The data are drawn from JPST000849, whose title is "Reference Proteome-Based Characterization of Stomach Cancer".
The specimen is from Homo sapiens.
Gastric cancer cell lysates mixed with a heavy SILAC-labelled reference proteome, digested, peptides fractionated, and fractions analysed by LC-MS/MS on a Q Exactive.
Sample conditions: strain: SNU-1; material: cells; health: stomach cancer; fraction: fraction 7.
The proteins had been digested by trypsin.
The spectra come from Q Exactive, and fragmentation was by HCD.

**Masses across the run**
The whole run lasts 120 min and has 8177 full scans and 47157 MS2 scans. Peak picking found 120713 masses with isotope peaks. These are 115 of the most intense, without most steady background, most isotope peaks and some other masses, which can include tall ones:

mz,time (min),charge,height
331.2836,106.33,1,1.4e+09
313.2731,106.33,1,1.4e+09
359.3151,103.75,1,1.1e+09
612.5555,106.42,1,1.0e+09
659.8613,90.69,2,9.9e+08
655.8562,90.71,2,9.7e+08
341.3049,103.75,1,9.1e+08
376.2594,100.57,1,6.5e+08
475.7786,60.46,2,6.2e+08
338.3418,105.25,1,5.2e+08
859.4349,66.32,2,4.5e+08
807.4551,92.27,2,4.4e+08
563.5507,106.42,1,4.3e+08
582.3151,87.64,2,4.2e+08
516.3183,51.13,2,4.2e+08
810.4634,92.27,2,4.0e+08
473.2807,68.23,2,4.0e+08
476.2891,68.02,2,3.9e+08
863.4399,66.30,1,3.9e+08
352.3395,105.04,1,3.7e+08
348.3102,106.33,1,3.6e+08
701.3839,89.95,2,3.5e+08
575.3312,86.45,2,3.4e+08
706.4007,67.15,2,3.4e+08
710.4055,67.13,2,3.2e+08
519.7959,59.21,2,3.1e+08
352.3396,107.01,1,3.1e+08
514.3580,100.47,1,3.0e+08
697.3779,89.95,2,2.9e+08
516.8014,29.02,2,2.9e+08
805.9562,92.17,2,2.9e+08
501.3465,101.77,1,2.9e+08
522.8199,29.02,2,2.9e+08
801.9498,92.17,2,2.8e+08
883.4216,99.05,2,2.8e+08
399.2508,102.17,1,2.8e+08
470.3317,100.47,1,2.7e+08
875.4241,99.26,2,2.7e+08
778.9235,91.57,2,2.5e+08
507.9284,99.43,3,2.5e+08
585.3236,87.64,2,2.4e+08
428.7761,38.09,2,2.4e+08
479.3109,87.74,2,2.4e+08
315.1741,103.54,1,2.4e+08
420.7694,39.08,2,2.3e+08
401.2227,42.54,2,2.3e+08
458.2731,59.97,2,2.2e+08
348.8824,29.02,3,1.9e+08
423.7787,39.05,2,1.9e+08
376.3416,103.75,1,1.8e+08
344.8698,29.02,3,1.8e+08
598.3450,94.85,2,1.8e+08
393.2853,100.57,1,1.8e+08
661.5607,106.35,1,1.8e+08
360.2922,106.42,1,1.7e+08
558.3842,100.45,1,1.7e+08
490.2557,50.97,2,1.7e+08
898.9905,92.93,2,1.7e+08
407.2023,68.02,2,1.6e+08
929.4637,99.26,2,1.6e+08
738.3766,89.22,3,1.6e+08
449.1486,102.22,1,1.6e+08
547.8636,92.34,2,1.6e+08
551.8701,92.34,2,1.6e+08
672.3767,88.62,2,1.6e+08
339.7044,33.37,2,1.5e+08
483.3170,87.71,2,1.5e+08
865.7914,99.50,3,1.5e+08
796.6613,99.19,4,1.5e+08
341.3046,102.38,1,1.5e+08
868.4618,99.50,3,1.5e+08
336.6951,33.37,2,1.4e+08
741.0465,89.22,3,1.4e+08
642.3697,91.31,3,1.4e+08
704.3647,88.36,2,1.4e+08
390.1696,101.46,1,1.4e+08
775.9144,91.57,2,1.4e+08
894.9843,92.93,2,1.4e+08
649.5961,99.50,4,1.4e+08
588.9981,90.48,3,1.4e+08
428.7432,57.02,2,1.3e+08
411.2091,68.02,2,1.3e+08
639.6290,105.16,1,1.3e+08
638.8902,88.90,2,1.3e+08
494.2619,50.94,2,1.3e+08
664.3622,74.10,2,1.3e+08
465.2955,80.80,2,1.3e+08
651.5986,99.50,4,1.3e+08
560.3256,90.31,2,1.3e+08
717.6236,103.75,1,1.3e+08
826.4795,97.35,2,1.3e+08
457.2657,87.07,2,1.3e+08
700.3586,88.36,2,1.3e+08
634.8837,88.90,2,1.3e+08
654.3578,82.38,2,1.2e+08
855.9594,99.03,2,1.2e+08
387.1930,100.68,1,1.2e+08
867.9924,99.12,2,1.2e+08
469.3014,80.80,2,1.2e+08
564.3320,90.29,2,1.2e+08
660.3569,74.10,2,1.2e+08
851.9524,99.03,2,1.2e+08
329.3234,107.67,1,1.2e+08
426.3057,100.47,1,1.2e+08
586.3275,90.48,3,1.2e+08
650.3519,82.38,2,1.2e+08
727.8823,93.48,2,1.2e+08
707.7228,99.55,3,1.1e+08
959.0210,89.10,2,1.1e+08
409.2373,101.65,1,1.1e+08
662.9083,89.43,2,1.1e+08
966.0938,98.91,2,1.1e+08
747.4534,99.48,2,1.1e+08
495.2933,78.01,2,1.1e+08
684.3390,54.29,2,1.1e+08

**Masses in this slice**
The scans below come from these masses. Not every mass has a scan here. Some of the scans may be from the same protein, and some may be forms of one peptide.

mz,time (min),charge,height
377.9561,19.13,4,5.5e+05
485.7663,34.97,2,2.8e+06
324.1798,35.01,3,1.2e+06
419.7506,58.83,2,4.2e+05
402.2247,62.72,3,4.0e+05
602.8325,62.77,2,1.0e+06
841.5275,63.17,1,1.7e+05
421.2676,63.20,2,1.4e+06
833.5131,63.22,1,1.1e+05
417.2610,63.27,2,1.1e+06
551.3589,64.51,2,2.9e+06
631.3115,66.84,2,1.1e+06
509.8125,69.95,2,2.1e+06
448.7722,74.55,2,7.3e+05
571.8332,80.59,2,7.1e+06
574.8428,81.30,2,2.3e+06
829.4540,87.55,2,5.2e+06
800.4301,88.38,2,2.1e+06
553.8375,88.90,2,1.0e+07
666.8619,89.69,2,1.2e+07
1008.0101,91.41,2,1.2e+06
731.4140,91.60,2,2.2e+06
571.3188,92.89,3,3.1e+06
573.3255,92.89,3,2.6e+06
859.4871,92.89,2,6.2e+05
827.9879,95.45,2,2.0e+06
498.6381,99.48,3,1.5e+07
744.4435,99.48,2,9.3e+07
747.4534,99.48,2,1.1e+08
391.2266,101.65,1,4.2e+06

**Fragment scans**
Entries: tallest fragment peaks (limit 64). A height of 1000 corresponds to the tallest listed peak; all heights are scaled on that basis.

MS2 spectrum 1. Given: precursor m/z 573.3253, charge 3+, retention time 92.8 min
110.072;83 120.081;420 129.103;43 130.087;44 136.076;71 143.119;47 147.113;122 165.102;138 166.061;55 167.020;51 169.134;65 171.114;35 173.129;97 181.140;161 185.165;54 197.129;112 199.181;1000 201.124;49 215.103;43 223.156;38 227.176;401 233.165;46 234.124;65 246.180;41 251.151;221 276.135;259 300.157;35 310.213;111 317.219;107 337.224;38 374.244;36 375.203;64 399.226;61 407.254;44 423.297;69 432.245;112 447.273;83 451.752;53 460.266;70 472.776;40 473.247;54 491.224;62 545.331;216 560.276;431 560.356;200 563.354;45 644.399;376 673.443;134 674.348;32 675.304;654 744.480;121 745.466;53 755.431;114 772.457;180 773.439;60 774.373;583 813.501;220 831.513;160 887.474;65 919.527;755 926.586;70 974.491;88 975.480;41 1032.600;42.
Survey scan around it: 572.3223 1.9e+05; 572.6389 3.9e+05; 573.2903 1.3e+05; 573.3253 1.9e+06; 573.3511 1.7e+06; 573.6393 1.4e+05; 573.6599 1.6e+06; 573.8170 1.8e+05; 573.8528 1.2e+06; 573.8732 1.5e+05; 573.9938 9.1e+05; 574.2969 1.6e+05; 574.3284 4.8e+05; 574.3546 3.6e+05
Best candidate: LHPVILASIVDSYER(+6)
P(correct): 0.99
Could also be: none
Peak labels: 110.072 immonium H, 136.076 immonium Y, 181.140 y1, 223.156 a2, 251.151 b2, 310.213 int PVI, 337.224 b6(2+), 407.254 b8-H2O(2+), 423.297 int PVIL, 447.273 b4, 473.247 y3, 560.276 y4, 560.356 b5, 673.443 b6, 675.304 y5, 744.480 b7, 774.373 y6, 813.501 b8-H2O, 831.513 b8, 926.586 b9-H2O, 974.491 y8

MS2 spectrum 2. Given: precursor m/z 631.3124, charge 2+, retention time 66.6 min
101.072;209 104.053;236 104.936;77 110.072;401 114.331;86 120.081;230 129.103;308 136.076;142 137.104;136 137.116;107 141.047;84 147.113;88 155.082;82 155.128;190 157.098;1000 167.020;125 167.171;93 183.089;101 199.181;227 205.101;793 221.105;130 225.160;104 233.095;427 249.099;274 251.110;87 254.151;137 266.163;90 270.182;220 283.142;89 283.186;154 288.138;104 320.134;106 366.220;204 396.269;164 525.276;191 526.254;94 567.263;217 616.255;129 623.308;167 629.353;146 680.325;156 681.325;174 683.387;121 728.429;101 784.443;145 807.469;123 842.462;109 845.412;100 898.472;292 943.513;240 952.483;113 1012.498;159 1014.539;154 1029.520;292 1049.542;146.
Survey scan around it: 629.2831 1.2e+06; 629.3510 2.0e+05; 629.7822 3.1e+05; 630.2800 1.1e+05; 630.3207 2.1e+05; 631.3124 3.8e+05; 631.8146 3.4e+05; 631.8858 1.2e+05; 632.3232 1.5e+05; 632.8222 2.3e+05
Best candidate: TMMNTWTLQK(+8)
P(correct): 0.99
Could also be: none
Peak labels: 101.072 immonium Q, 104.053 immonium M, 137.116 y1-H2O, 155.128 y1, 205.101 a2, 233.095 b2, 266.163 y2-NH3, 283.186 y2, 396.269 y3, 683.387 y5, 784.443 y6, 898.472 y7, 1012.498 y8-NH3, 1029.520 y8

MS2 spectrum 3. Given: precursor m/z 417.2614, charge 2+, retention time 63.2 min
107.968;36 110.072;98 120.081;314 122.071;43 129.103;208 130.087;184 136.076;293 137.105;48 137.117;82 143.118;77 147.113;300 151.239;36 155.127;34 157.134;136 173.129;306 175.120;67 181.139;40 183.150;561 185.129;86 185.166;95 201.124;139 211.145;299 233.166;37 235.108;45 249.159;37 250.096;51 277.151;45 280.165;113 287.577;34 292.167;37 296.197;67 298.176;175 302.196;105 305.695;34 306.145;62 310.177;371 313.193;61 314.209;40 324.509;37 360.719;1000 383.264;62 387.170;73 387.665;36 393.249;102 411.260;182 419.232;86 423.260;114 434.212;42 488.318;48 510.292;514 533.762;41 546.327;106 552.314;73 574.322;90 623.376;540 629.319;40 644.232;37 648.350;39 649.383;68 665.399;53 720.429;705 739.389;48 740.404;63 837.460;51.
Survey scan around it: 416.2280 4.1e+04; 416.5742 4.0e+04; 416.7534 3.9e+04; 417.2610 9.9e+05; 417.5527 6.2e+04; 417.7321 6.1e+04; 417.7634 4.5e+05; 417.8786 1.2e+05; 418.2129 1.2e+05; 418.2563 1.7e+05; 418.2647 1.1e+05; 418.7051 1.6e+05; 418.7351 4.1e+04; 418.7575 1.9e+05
Best candidate: LPLSLYK
P(correct): 0.99
Could also be: none
Peak labels: 129.103 y1-H2O, 130.087 y1-NH3, 136.076 immonium Y, 147.113 y1, 173.129 int LS-CO, 183.150 a2, 201.124 int LS, 211.145 b2, 280.165 int PLS-H2O, 292.167 y2-H2O, 296.197 int LSL-H2O, 298.176 int PLS, 310.177 y2, 314.209 int LSL, 360.719 y6(2+), 383.264 a4, 393.249 b4-H2O, 411.260 b4, 423.260 y3, 510.292 y4, 574.322 int PLSLY, 623.376 y5, 720.429 y6

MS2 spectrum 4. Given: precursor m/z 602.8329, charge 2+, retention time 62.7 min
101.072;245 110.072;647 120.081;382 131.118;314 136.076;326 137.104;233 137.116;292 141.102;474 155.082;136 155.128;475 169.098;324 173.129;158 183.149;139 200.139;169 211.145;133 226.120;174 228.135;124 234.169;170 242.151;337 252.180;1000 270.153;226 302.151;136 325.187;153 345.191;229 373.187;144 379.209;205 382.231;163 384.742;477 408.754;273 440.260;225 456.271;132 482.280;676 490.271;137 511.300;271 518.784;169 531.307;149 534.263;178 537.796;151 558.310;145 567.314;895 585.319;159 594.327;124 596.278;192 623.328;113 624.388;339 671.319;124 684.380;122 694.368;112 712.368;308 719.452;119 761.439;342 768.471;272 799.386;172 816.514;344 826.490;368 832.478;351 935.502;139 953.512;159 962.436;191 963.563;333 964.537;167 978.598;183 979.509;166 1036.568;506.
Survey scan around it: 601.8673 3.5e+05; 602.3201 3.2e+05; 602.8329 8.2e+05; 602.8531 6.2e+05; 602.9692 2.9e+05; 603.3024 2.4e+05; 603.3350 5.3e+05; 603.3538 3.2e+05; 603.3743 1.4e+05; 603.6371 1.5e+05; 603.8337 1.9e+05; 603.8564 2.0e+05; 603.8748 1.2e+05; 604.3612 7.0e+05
Best candidate: APGFAHLAGLDK(+8)
P(correct): 0.99
Could also be: none
Peak labels: 110.072 immonium H, 120.081 immonium F, 137.116 y1-H2O, 141.102 a2, 155.128 y1, 169.098 b2, 226.120 b3, 242.151 int LAG, 270.153 y2, 302.151 int PGF, 345.191 a4, 373.187 b4, 379.209 int HLAG, 440.260 y4, 490.271 y9(2+), 511.300 y5, 518.784 y10(2+), 558.310 y11-H2O(2+), 567.314 y11(2+), 594.327 precursor-NH3(2+), 623.328 int PGFAHL, 624.388 y6, 694.368 b7, 761.439 y7, 832.478 y8, 935.502 b10, 1036.568 y10

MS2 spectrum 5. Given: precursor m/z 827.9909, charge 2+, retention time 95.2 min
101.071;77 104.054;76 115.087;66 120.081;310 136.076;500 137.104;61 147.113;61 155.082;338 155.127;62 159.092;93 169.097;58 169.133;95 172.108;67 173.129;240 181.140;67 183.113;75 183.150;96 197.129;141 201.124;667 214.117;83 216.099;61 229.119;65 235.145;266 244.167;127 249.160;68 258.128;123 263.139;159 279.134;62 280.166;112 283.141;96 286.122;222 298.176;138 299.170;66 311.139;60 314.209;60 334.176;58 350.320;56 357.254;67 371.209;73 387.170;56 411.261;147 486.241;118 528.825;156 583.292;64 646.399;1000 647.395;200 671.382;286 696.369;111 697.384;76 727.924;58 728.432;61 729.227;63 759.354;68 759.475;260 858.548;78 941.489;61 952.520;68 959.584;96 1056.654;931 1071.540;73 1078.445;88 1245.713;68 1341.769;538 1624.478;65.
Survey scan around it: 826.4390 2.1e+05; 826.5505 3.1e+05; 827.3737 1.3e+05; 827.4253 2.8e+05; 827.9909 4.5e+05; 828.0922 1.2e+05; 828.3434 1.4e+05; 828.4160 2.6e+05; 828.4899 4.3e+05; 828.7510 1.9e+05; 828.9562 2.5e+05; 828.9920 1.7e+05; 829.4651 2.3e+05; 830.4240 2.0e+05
Best candidate: TVIPGMPTVIPPGLTR(+6)
P(correct): 0.99
Could also be: none
Peak labels: 104.054 immonium M, 155.082 int PG, 173.129 a2, 181.140 y1, 183.113 b2-H2O, 201.124 b2, 280.166 int PTV-H2O, 286.122 int PGM, 298.176 int PTV, 314.209 b3, 387.170 int GMPT, 411.261 b4, 528.825 y10(2+), 583.292 int PGMPTV, 646.399 y6, 671.382 y13(2+), 696.369 b7, 727.924 y14(2+), 728.432 y14(2+) iso1, 759.475 y7, 858.548 y8, 959.584 y9, 1056.654 y10, 1341.769 y13

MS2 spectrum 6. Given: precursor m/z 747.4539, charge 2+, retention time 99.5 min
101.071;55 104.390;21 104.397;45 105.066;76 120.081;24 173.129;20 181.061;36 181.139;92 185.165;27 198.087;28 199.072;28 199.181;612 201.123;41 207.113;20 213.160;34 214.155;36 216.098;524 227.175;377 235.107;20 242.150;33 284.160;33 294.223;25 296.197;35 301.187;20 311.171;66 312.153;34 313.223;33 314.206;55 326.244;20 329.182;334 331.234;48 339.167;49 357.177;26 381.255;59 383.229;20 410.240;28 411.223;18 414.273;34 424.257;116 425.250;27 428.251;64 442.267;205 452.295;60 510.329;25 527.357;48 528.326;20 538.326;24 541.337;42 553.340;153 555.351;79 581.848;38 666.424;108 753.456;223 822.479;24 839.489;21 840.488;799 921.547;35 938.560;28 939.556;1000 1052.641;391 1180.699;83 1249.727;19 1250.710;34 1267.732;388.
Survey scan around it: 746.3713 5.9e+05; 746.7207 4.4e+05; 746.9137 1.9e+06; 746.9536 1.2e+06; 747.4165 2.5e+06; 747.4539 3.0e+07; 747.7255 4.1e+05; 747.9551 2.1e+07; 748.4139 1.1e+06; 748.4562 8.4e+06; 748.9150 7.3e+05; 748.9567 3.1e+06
Best candidate: LISQIVSSITASLR(+6)
P(correct): 0.99
Could also be: none
Peak labels: 101.071 immonium Q, 173.129 int IS-CO, 181.139 y1, 185.165 int IV-CO, 198.087 int SQ-H2O, 199.181 a2, 201.123 int IS, 213.160 int IV, 214.155 int QI-CO, 216.098 int SQ, 227.175 b2, 242.150 int QI, 294.223 y2, 296.197 b3-H2O, 311.171 int ISQ-H2O, 314.206 b3, 329.182 int ISQ, 381.255 y3, 414.273 a4, 424.257 b4-H2O, 428.251 int SQIV, 442.267 b4, 452.295 y4, 527.357 a5, 538.326 b5-NH3, 553.340 y5, 555.351 b5, 581.848 y11-H2O(2+), 666.424 y6, 753.456 y7, 822.479 y8-H2O, 840.488 y8, 921.547 y9-H2O, 939.556 y9, 1052.641 y10, 1180.699 y11, 1249.727 y12-H2O, 1250.710 y12-NH3, 1267.732 y12

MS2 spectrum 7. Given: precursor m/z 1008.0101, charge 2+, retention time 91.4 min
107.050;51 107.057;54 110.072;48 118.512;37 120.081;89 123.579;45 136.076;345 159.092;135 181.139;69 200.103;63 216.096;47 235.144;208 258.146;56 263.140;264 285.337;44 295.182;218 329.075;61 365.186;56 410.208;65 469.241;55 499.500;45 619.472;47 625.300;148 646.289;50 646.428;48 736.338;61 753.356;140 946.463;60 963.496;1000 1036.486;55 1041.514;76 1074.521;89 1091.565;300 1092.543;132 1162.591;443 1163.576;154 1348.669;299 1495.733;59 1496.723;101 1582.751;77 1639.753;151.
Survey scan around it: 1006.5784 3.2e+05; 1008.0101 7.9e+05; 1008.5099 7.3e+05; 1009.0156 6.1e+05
Best candidate: VYIGSFWAQPLQNTDNR(+6)
P(correct): 0.99
Could also be: none
Peak labels: 120.081 immonium F, 136.076 immonium Y, 159.092 immonium W, 181.139 y1, 200.103 int AQ, 216.096 int NT, 235.144 a2, 258.146 int IGS, 263.140 b2, 295.182 y2, 410.208 y3, 625.300 y5, 736.338 y6-NH3, 753.356 y6, 946.463 y8-NH3, 963.496 y8, 1074.521 y9-NH3, 1091.565 y9, 1162.591 y10, 1348.669 y11, 1495.733 y12, 1496.723 y12 iso1

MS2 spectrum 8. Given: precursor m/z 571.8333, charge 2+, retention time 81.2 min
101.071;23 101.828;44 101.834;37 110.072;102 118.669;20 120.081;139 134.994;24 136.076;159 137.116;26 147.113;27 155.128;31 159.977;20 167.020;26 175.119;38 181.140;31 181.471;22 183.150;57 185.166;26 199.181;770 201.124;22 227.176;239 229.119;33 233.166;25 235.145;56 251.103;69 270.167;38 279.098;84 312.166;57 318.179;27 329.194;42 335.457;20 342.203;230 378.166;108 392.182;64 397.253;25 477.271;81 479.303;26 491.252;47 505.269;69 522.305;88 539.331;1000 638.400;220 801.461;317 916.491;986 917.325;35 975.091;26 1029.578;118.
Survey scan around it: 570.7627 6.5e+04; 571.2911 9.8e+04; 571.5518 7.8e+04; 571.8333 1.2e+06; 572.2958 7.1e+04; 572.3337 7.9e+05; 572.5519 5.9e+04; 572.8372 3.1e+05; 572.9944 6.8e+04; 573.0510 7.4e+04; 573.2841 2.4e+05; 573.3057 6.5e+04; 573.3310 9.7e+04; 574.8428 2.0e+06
Best candidate: LLDYVPIGPR
P(correct): 0.99
Could also be: none
Peak labels: 136.076 immonium Y, 175.119 y1, 199.181 a2, 201.124 int LD-CO, 227.176 b2, 229.119 int LD, 251.103 int DY-CO, 270.167 y5(2+), 279.098 int DY, 312.166 y3-NH3, 329.194 y3, 342.203 b3, 378.166 int DYV, 392.182 int LDY, 477.271 a4, 491.252 int LDYV, 505.269 b4, 522.305 y5-NH3, 539.331 y5, 638.400 y6, 801.461 y7, 916.491 y8, 1029.578 y9

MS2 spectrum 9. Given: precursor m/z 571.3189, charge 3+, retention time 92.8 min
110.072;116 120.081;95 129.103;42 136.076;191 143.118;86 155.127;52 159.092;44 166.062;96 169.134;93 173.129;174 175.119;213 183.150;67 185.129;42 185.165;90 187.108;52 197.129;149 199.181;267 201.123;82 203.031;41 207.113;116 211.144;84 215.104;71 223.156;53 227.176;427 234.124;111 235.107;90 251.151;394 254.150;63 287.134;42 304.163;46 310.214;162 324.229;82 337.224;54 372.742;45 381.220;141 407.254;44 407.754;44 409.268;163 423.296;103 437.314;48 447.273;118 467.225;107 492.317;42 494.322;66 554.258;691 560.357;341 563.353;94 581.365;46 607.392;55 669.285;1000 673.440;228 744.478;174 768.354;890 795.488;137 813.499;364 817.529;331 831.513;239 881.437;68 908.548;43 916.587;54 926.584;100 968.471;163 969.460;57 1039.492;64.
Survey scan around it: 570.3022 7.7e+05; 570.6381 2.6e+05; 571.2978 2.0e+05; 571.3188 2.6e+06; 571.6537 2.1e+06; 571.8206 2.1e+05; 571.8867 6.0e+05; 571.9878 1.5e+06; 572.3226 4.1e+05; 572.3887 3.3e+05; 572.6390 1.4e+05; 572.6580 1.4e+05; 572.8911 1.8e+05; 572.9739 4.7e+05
Compared with scan 1, this peptide measures about 6.02 Da lighter. Shared peaks include that scan's b2, b4, b5, b6, b6(2+), b7 and b8. Shifted by that mass: scan 1's y1 to 175.119, y3 to 467.225, y4 to 554.258, y5 to 669.285, y6 to 768.354.
Best candidate: LHPVILASIVDSYER
P(correct): 0.99
Could also be: none
Peak labels: 110.072 immonium H, 136.076 immonium Y, 169.134 int PV-CO, 173.129 int SI-CO, 175.119 y1, 185.129 int LA, 187.108 int VD-CO, 197.129 int PV, 199.181 int IL-CO, 201.123 int SI, 215.104 int VD, 223.156 a2, 227.176 int IL, 251.151 b2, 287.134 y2-NH3, 304.163 y2, 310.214 int PVI, 337.224 b6(2+), 372.742 b7(2+), 407.254 b8-H2O(2+), 407.754 b8-H2O(2+) iso1, 423.296 int PVIL, 447.273 b4, 467.225 y3, 554.258 y4, 560.357 b5, 581.365 int PVILAS, 669.285 y5, 673.440 b6, 744.478 b7, 768.354 y6, 813.499 b8-H2O, 831.513 b8, 881.437 y7, 926.584 b9-H2O, 968.471 y8

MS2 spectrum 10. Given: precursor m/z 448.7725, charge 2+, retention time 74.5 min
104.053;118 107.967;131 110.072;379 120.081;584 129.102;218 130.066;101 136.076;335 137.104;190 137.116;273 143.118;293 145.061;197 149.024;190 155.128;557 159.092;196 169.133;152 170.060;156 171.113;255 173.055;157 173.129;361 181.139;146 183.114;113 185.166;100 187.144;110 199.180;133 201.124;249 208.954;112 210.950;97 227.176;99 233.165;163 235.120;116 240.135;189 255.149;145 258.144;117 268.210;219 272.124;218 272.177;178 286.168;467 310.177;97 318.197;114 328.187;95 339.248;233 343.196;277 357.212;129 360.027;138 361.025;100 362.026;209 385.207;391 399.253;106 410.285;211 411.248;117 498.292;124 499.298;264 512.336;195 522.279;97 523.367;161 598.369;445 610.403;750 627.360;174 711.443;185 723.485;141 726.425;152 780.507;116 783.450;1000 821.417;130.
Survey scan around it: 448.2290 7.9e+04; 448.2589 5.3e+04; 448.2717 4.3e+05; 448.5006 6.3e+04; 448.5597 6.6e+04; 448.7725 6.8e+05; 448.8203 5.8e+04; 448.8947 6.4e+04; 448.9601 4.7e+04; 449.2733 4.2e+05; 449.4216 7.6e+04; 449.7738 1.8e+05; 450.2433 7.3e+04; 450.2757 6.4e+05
Best candidate: IGVDLIMK(+8)
P(correct): 0.99
Could also be: none
Peak labels: 104.053 immonium M, 137.116 y1-H2O, 143.118 a2, 155.128 y1, 171.113 b2, 272.124 int GVD, 286.168 y2, 328.187 int VDL, 357.212 a4, 385.207 b4, 399.253 y3, 498.292 b5, 512.336 y4, 627.360 y5, 726.425 y6, 783.450 y7

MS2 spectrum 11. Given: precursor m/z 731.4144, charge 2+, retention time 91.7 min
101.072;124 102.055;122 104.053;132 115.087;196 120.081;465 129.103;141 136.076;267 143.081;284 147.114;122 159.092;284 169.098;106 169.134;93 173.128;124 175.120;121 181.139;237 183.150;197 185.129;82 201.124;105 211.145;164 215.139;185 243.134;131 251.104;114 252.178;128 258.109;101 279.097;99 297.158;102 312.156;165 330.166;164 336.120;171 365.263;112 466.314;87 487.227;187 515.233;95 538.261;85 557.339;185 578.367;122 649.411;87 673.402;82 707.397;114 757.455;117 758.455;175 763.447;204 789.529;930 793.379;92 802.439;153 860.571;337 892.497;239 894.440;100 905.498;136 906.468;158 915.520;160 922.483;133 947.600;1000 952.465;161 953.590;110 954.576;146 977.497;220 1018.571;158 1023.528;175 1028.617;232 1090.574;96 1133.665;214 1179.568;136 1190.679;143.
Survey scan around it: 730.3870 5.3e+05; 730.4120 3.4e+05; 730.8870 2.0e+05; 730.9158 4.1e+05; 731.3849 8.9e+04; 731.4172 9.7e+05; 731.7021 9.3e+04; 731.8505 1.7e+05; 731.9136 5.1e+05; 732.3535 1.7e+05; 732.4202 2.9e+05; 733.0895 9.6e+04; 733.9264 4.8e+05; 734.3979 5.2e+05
Best candidate: AAEGWSAPILTLAR(+6)
P(correct): 0.99
Could also be: none
Peak labels: 102.055 immonium E, 115.087 a2, 143.081 b2, 159.092 immonium W, 181.139 y1, 252.178 y2, 258.109 int AEG, 365.263 y3, 466.314 y4, 487.227 a5, 515.233 b5, 789.529 y7, 860.571 y8, 947.600 y9, 1133.665 y10, 1190.679 y11

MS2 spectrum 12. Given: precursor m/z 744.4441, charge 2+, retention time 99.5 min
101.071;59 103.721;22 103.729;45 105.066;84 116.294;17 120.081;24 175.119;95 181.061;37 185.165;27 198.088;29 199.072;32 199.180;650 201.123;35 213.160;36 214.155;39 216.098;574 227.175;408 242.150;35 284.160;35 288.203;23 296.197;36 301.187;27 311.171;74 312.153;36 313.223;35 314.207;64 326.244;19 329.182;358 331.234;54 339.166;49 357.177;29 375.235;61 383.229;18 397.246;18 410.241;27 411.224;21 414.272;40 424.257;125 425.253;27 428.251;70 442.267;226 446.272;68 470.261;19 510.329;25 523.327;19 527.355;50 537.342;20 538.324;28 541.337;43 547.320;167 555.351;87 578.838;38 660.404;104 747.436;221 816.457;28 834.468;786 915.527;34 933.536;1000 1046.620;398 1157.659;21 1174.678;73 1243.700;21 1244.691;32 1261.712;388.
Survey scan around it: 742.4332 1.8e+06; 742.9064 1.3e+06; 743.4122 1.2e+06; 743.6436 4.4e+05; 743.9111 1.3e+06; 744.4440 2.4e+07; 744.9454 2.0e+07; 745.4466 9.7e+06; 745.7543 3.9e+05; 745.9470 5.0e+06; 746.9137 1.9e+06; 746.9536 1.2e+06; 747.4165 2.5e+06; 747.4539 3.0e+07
Compared with scan 6, the neutral mass is about 6.02 Da lighter. Shared peaks include that scan's b2, b3, b4 and b5. Moved by the same mass: that scan's y1 to 175.119, y2 to 288.203, y3 to 375.235, y4 to 446.272, y5 to 547.320.
Best candidate: LISQIVSSITASLR
P(correct): 0.99
Could also be: none
Peak labels: 101.071 immonium Q, 175.119 y1, 185.165 int IV-CO, 198.088 int SQ-H2O, 199.180 a2, 201.123 int IS, 213.160 int IV, 214.155 int QI-CO, 216.098 int SQ, 227.175 b2, 242.150 int QI, 288.203 y2, 296.197 b3-H2O, 311.171 int ISQ-H2O, 314.207 b3, 329.182 int ISQ, 375.235 y3, 414.272 a4, 424.257 b4-H2O, 428.251 int SQIV, 442.267 b4, 446.272 y4, 527.355 a5, 537.342 b5-H2O, 538.324 b5-NH3, 547.320 y5, 555.351 b5, 578.838 y11-H2O(2+), 660.404 y6, 747.436 y7, 816.457 y8-H2O, 834.468 y8, 915.527 y9-H2O, 933.536 y9, 1046.620 y10, 1157.659 y11-NH3, 1174.678 y11, 1243.700 y12-H2O, 1244.691 y12-NH3, 1261.712 y12

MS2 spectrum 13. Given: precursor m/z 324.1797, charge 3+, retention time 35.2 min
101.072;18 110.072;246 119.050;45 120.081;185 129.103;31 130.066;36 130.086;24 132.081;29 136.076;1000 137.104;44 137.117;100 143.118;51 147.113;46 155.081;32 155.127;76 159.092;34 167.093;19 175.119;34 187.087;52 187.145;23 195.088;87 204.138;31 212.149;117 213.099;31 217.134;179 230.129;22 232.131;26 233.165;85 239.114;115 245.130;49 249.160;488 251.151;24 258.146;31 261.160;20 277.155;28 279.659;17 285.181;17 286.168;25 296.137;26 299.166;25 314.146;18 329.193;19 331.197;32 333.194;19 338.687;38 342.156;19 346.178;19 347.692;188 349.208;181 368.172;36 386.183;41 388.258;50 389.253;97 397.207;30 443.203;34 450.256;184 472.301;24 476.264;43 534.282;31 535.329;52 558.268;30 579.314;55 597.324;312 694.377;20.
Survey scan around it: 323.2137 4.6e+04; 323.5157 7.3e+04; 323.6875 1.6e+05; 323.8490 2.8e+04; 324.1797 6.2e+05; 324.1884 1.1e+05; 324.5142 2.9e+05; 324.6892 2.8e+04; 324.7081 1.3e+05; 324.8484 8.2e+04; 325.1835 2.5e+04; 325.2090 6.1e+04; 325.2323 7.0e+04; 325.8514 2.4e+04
Best candidate: YIPFTHGK(+8)
P(correct): 0.99
Could also be: none
Peak labels: 110.072 immonium H, 120.081 immonium F, 136.076 immonium Y, 137.117 y1-H2O, 155.127 y1, 167.093 int HG-CO, 195.088 int HG, 212.149 y2, 217.134 int PF-CO, 232.131 y6(3+), 239.114 int TH, 245.130 int PF, 249.160 a2, 277.155 b2, 296.137 int THG, 299.166 y5(2+), 331.197 y3-H2O, 338.687 y6-H2O(2+), 346.178 int PFT, 347.692 y6(2+), 349.208 y3, 368.172 int FTH-H2O, 386.183 int FTH, 443.203 int FTHG, 450.256 y4, 579.314 y5-H2O, 597.324 y5, 694.377 y6

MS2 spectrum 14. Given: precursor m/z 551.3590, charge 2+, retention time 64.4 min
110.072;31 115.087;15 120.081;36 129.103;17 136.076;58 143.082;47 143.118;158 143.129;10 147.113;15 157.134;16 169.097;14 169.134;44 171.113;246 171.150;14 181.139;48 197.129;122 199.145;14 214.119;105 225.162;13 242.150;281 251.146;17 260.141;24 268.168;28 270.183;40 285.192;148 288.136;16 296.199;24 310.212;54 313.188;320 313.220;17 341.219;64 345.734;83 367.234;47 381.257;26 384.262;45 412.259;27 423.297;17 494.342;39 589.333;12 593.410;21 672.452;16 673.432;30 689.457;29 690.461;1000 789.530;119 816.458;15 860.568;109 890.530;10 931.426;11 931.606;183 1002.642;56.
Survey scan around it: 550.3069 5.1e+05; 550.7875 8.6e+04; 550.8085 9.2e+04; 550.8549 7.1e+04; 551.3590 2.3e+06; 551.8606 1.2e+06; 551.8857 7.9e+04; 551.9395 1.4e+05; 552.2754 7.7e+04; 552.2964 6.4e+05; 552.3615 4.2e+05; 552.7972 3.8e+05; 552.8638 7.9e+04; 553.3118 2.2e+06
Best candidate: VAAAVPVIISR(+6)
P(correct): 0.99
Could also be: none
Peak labels: 115.087 int AA-CO, 143.082 int AA, 143.118 a2, 169.134 int VP-CO, 171.113 b2, 181.139 y1, 197.129 int VP, 214.119 int AAA, 242.150 b3, 251.146 y2-NH3, 268.168 y2, 285.192 a4, 296.199 int VPV, 310.212 int PVI, 313.188 b4, 345.734 y6(2+), 367.234 int AVPV, 381.257 y3, 384.262 a5, 412.259 b5, 423.297 int PVII, 494.342 y4, 593.410 y5, 672.452 y6-H2O, 673.432 y6-NH3, 690.461 y6, 789.530 y7, 860.568 y8, 931.606 y9, 1002.642 y10

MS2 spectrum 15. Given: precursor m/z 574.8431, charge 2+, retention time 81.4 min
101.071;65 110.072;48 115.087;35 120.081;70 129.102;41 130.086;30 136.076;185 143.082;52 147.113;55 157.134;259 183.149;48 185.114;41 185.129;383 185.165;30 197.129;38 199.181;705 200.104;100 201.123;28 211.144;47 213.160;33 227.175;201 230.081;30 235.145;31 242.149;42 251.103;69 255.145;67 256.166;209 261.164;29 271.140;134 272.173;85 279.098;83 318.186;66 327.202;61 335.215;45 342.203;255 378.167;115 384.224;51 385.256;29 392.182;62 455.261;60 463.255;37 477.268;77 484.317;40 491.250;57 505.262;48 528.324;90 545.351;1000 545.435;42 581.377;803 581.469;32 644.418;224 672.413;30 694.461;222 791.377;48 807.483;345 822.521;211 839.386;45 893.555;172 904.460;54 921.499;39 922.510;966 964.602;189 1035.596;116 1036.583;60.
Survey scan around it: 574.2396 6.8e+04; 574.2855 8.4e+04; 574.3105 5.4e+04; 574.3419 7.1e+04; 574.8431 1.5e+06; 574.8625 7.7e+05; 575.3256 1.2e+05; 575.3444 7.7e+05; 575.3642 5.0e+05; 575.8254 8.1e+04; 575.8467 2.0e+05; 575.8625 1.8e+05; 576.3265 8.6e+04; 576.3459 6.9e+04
Relative to scan 8, this peptide measures about 6.02 Da heavier. Recurring here: that scan's b2, b3 and b4. Shifted by that mass: that scan's y3 to 335.215, y5 to 545.351, y6 to 644.418, y7 to 807.483, y8 to 922.510.
Best candidate: LLDYVPIGPR(+6)
P(correct): 0.99
Could also be: none
Peak labels: 136.076 immonium Y, 183.149 int PI-CO, 197.129 int VP, 199.181 a2, 211.144 int PI, 227.175 b2, 251.103 int DY-CO, 261.164 y2-NH3, 279.098 int DY, 318.186 y3-NH3, 335.215 y3, 342.203 b3, 378.167 int DYV, 392.182 int LDY, 477.268 a4, 491.250 int LDYV, 505.262 b4, 528.324 y5-NH3, 545.351 y5, 644.418 y6, 807.483 y7, 922.510 y8, 1035.596 y9

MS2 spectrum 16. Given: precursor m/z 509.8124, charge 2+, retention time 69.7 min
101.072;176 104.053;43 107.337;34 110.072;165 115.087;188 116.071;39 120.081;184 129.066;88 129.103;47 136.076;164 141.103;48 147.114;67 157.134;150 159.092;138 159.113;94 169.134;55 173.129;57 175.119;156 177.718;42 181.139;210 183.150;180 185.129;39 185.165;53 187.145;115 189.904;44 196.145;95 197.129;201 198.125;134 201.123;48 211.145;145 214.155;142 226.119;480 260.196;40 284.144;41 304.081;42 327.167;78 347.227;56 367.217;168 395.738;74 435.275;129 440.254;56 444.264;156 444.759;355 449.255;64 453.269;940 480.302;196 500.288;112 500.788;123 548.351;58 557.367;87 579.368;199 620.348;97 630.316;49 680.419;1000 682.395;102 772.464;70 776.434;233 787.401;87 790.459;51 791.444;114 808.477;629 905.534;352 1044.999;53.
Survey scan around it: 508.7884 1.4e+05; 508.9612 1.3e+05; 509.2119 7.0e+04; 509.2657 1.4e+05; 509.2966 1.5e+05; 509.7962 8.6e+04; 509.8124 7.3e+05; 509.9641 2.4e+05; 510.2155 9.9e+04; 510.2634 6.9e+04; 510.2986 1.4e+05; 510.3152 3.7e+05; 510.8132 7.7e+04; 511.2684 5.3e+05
Best candidate: IPQTVLWR(+6)
P(correct): 0.99
Could also be: none
Peak labels: 101.072 immonium Q, 159.092 immonium W, 173.129 int TV-CO, 181.139 y1, 183.150 a2, 198.125 int PQ-CO, 201.123 int TV, 211.145 b2, 226.119 int PQ, 327.167 int PQT, 367.217 y2, 395.738 y6-H2O(2+), 440.254 b4, 444.264 y7-H2O(2+), 444.759 y7-NH3(2+), 453.269 y7(2+), 480.302 y3, 500.288 int TVLW, 579.368 y4, 680.419 y5, 790.459 y6-H2O, 791.444 y6-NH3, 808.477 y6, 905.534 y7

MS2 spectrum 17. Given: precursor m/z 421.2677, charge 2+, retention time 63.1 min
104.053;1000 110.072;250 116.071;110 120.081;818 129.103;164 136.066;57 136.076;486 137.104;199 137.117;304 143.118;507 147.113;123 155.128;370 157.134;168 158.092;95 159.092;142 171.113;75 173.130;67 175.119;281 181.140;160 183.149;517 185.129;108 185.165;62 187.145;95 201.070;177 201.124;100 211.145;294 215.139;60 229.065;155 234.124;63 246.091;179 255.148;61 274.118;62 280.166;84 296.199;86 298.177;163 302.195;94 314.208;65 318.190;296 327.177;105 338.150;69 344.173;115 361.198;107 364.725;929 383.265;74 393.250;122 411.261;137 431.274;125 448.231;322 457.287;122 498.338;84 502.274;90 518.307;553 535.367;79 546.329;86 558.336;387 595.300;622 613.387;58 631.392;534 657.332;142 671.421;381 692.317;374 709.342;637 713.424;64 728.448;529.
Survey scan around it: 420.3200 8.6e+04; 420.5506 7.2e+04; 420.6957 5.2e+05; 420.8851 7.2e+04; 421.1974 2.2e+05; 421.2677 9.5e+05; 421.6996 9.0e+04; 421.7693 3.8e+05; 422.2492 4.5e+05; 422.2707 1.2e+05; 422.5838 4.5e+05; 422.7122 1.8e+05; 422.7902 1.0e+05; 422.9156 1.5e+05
Against scan 3, this peptide measures about 8.01 Da heavier. Shared peaks include scan 3's b2 and b4. Shifted by that mass: scan 3's y1 to 155.128, y2 to 318.190, y3 to 431.274, y4 to 518.307, y5 to 631.392.
Best candidate: LPLSLYK(+8)
P(correct): 0.99
Could also be: none
Peak labels: 136.076 immonium Y, 137.117 y1-H2O, 155.128 y1, 183.149 a2, 211.145 b2, 280.166 int PLS-H2O, 296.199 int LSL-H2O, 298.177 int PLS, 314.208 int LSL, 318.190 y2, 364.725 y6(2+), 383.265 a4, 393.250 b4-H2O, 411.261 b4, 431.274 y3, 518.307 y4, 613.387 y5-H2O, 631.392 y5, 728.448 y6

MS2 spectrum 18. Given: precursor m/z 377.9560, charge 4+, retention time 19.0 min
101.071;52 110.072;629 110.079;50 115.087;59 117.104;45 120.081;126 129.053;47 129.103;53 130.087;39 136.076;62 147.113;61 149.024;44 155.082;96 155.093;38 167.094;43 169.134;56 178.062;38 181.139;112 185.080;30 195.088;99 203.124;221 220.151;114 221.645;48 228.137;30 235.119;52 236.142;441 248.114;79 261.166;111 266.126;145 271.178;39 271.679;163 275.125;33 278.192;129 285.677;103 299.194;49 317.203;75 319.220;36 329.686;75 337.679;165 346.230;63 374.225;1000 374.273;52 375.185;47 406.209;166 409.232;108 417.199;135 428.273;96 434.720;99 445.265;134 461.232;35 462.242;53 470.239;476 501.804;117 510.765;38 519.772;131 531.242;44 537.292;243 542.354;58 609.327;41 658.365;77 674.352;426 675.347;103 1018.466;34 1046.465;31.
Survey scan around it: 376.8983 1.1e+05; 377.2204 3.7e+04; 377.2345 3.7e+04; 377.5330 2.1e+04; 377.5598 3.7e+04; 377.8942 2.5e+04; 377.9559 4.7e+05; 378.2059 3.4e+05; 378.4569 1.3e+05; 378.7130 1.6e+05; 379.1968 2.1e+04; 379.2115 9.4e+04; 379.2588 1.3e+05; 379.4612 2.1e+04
Best candidate: GR(+6)PGPVAGHHQMPR(+6)
P(correct): 0.99
Could also be: none
Peak labels: 101.071 immonium Q, 110.072 immonium H, 155.082 int PG, 167.094 int GH-CO, 181.139 y1, 195.088 int GH, 203.124 b2-NH3, 220.151 b2, 228.137 int VAG, 236.142 b5(2+), 261.166 y2-NH3, 266.126 int HQ, 275.125 int HH, 278.192 y2, 285.677 b6(2+), 299.194 b3-H2O, 317.203 b3, 337.679 y5(2+), 346.230 a4, 374.225 b4, 406.209 y6(2+), 409.232 y3, 434.720 y7(2+), 470.239 y8(2+), 519.772 y9(2+), 537.292 y4, 674.352 y5

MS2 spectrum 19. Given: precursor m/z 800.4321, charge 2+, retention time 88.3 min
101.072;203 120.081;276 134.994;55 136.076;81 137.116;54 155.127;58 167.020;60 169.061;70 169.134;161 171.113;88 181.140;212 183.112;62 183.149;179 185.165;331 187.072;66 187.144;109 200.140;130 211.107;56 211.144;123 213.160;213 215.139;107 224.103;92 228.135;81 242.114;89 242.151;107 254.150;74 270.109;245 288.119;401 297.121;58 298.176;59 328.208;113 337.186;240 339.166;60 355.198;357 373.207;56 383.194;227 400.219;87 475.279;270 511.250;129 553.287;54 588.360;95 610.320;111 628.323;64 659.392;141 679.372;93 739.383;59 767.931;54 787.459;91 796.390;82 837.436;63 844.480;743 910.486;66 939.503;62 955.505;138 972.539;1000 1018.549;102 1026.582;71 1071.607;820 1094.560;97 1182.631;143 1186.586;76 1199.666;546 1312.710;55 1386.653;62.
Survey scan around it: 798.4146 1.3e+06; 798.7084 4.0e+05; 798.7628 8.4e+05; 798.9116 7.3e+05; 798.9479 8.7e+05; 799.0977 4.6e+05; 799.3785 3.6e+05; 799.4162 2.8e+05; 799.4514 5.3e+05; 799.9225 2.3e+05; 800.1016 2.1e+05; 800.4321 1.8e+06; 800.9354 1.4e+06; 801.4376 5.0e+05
Best candidate: EGTIQVQGQALFFR(+6)
P(correct): 0.99
Could also be: none
Peak labels: 101.072 immonium Q, 120.081 immonium F, 169.061 b2-H2O, 181.140 y1, 187.072 b2, 187.144 int TI-CO, 200.140 int QV-CO, 215.139 int TI, 228.135 int QV, 242.151 int IQ, 270.109 b3-H2O, 288.119 b3, 328.208 y2, 383.194 b4-H2O, 400.219 int GTIQ, 475.279 y3, 511.250 b5-H2O, 588.360 y4, 610.320 b6-H2O, 787.459 y6, 796.390 b8-NH3, 844.480 y7, 955.505 y8-NH3, 972.539 y8, 1071.607 y9, 1182.631 y10-NH3, 1199.666 y10

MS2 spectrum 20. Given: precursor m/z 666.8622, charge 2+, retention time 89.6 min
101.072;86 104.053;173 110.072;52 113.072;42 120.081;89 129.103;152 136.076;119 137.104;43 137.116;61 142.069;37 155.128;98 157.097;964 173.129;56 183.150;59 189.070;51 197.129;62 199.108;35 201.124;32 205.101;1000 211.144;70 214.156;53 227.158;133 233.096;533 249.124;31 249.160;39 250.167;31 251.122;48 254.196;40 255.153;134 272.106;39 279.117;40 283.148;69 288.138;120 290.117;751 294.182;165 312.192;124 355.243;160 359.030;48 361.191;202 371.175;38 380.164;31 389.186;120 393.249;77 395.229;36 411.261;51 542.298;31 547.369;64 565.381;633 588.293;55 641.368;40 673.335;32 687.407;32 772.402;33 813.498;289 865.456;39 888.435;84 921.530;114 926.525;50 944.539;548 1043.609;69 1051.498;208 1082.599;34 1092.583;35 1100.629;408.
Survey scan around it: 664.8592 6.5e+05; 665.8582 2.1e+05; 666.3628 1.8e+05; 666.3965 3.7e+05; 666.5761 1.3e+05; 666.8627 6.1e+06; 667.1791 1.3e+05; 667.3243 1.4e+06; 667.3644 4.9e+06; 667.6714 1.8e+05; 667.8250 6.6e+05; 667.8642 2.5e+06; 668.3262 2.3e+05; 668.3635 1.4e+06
Best candidate: TMGVMFTPLTVK(+8)
P(correct): 0.99
Could also be: none
Peak labels: 104.053 immonium M, 120.081 immonium F, 129.103 int GV-CO, 137.116 y1-H2O, 155.128 y1, 157.097 int GV, 173.129 int TV-CO, 183.150 int PL-CO, 189.070 int MG, 199.108 int TP, 201.124 int TV, 205.101 a2, 211.144 int PL, 233.096 b2, 249.124 int FT, 251.122 int MF-CO, 254.196 y2, 272.106 b3-H2O, 279.117 int MF, 288.138 int MGV, 290.117 b3, 294.182 int TPL-H2O, 312.192 int TPL, 355.243 y3, 361.191 a4, 371.175 b4-H2O, 380.164 int MFT, 389.186 b4, 411.261 int PLTV, 547.369 y5-H2O, 565.381 y5, 813.498 y7, 926.525 y8-H2O, 944.539 y8, 1043.609 y9, 1100.629 y10

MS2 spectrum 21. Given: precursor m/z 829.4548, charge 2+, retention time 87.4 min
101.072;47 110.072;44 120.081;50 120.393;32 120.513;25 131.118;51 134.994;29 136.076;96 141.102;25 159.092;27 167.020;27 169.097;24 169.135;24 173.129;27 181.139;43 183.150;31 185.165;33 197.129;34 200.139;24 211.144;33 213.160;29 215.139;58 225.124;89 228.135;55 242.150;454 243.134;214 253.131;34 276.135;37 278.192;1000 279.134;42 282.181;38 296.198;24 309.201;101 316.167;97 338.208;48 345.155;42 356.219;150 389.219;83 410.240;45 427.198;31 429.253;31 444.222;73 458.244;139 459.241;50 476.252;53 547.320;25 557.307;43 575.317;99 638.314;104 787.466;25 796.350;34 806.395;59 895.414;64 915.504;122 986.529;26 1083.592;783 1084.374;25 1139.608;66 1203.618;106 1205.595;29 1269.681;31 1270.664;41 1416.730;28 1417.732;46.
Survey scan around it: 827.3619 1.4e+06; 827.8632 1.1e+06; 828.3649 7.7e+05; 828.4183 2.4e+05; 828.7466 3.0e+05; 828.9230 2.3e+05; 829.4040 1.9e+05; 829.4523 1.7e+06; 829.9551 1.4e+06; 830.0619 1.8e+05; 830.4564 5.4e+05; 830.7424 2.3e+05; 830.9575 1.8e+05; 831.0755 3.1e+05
Best candidate: IQFSVPAPPSQLDPR(+6)
P(correct): 0.99
Could also be: none
Peak labels: 101.072 immonium Q, 120.081 immonium F, 141.102 int PA-CO, 169.097 int PA, 169.135 int VP-CO, 181.139 y1, 197.129 int VP, 225.124 b2-NH3, 242.150 b2, 276.135 int QF, 278.192 y2, 389.219 b3, 458.244 b4-H2O, 476.252 b4, 557.307 b5-H2O, 575.317 b5, 638.314 int PPSQLD, 915.504 y8, 986.529 y9, 1083.592 y10, 1269.681 y12

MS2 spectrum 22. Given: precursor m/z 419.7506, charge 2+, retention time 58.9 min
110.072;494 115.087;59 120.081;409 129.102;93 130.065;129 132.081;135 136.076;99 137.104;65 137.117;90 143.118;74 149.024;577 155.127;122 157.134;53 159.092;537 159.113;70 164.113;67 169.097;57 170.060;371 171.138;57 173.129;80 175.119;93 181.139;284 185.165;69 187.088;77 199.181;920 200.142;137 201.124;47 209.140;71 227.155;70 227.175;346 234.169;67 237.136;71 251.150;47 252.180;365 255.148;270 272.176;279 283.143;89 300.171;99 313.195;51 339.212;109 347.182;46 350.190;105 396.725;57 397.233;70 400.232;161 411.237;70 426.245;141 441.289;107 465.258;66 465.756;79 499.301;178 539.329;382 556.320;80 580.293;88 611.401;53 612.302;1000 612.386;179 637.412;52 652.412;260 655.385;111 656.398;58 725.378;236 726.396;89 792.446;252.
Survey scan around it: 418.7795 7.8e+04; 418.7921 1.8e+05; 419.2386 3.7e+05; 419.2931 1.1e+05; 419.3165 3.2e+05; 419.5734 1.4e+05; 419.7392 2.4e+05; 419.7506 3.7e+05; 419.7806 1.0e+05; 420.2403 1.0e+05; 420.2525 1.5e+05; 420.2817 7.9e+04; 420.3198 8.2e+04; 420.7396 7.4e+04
Best candidate: WLLSSPK(+8)
P(correct): 0.99
Could also be: none
Peak labels: 137.117 y1-H2O, 155.127 y1, 159.092 immonium W, 234.169 y2-H2O, 252.180 y2, 272.176 a2, 300.171 b2, 339.212 y3, 411.237 precursor-NH3(2+), 426.245 y4, 539.329 y5, 652.412 y6

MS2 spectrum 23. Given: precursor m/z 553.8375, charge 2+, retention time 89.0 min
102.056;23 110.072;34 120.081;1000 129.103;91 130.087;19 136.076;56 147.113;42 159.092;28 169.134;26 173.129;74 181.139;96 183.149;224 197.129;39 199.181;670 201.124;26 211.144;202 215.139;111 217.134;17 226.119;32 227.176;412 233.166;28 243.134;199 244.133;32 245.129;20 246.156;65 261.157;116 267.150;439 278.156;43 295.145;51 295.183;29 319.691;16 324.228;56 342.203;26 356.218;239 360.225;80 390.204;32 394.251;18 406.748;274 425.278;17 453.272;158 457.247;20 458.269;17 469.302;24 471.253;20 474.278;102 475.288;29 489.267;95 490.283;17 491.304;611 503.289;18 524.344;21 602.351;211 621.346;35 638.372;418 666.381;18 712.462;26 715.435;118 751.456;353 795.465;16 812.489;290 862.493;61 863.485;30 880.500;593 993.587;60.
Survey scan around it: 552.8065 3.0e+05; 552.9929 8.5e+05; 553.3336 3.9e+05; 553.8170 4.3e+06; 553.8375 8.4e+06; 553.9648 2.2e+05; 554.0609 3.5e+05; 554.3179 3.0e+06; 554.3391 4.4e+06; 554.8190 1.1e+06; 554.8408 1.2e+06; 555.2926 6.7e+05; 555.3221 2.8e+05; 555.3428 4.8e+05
Best candidate: LLELFPVNR(+6)
P(correct): 0.99
Could also be: none
Peak labels: 102.056 immonium E, 120.081 immonium F, 169.134 int PV-CO, 181.139 y1, 197.129 int PV, 199.181 a2, 215.139 int LE-CO, 217.134 int FP-CO, 227.176 b2, 243.134 int LE, 245.129 int FP, 246.156 y4(2+), 278.156 y2-NH3, 295.183 y2, 319.691 y5(2+), 356.218 b3, 390.204 int ELF, 394.251 y3, 469.302 b4, 474.278 y4-NH3, 491.304 y4, 503.289 int LELF, 621.346 y5-NH3, 638.372 y5, 751.456 y6, 812.489 b7, 862.493 y7-H2O, 880.500 y7, 993.587 y8

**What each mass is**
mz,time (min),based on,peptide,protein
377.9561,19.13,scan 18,GR(+6)PGPVAGHHQMPR(+6),SEC31A
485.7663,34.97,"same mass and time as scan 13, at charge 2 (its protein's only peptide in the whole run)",YIPFTHGK(+8),RER1 (rests on one peptide)
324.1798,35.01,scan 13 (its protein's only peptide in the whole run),YIPFTHGK(+8),RER1 (rests on one peptide)
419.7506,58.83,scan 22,WLLSSPK(+8),BRAT1
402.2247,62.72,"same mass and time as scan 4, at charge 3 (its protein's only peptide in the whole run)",APGFAHLAGLDK(+8),NDUFS2 (rests on one peptide)
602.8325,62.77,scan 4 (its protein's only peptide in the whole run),APGFAHLAGLDK(+8),NDUFS2 (rests on one peptide)
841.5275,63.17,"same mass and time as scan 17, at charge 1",LPLSLYK(+8),NOC4L
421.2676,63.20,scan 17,LPLSLYK(+8),NOC4L
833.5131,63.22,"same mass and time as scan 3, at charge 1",LPLSLYK,NOC4L
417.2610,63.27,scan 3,LPLSLYK,NOC4L
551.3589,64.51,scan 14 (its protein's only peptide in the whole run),VAAAVPVIISR(+6),DRAP1 (rests on one peptide)
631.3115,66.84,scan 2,TMMNTWTLQK(+8),ERAP1
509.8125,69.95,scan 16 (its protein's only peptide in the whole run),IPQTVLWR(+6),UGT1A1 (or a close relative) (rests on one peptide)
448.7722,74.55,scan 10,IGVDLIMK(+8),EIF3F
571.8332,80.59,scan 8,LLDYVPIGPR,NSF
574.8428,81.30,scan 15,LLDYVPIGPR(+6),NSF
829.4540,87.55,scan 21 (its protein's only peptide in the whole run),IQFSVPAPPSQLDPR(+6),PPP1R1B (rests on one peptide)
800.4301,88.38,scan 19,EGTIQVQGQALFFR(+6),ABHD14B
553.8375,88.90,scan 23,LLELFPVNR(+6),BZW2
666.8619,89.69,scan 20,TMGVMFTPLTVK(+8),EIF3F
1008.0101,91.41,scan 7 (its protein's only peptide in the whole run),VYIGSFWAQPLQNTDNR(+6),EHD4 (rests on one peptide)
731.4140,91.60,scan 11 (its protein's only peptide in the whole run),AAEGWSAPILTLAR(+6),RUFY1 (rests on one peptide)
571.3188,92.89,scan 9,LHPVILASIVDSYER,EIF3F
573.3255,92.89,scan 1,LHPVILASIVDSYER(+6),EIF3F
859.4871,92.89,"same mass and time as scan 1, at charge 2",LHPVILASIVDSYER(+6),EIF3F
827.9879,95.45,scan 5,TVIPGMPTVIPPGLTR(+6),SF1 (or a close relative)
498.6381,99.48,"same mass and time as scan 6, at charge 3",LISQIVSSITASLR(+6),TUBA1B (or a close relative)
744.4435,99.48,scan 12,LISQIVSSITASLR,TUBA1B (or a close relative)
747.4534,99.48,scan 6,LISQIVSSITASLR(+6),TUBA1B (or a close relative)
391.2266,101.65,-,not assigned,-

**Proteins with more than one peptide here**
- Scans 1, 9, 10 and 20: 3 peptides of Eukaryotic translation initiation factor 3 subunit F (EIF3F, O00303). These scans cover residues 94-108, 227-238 and 247-254 of its 357 residues.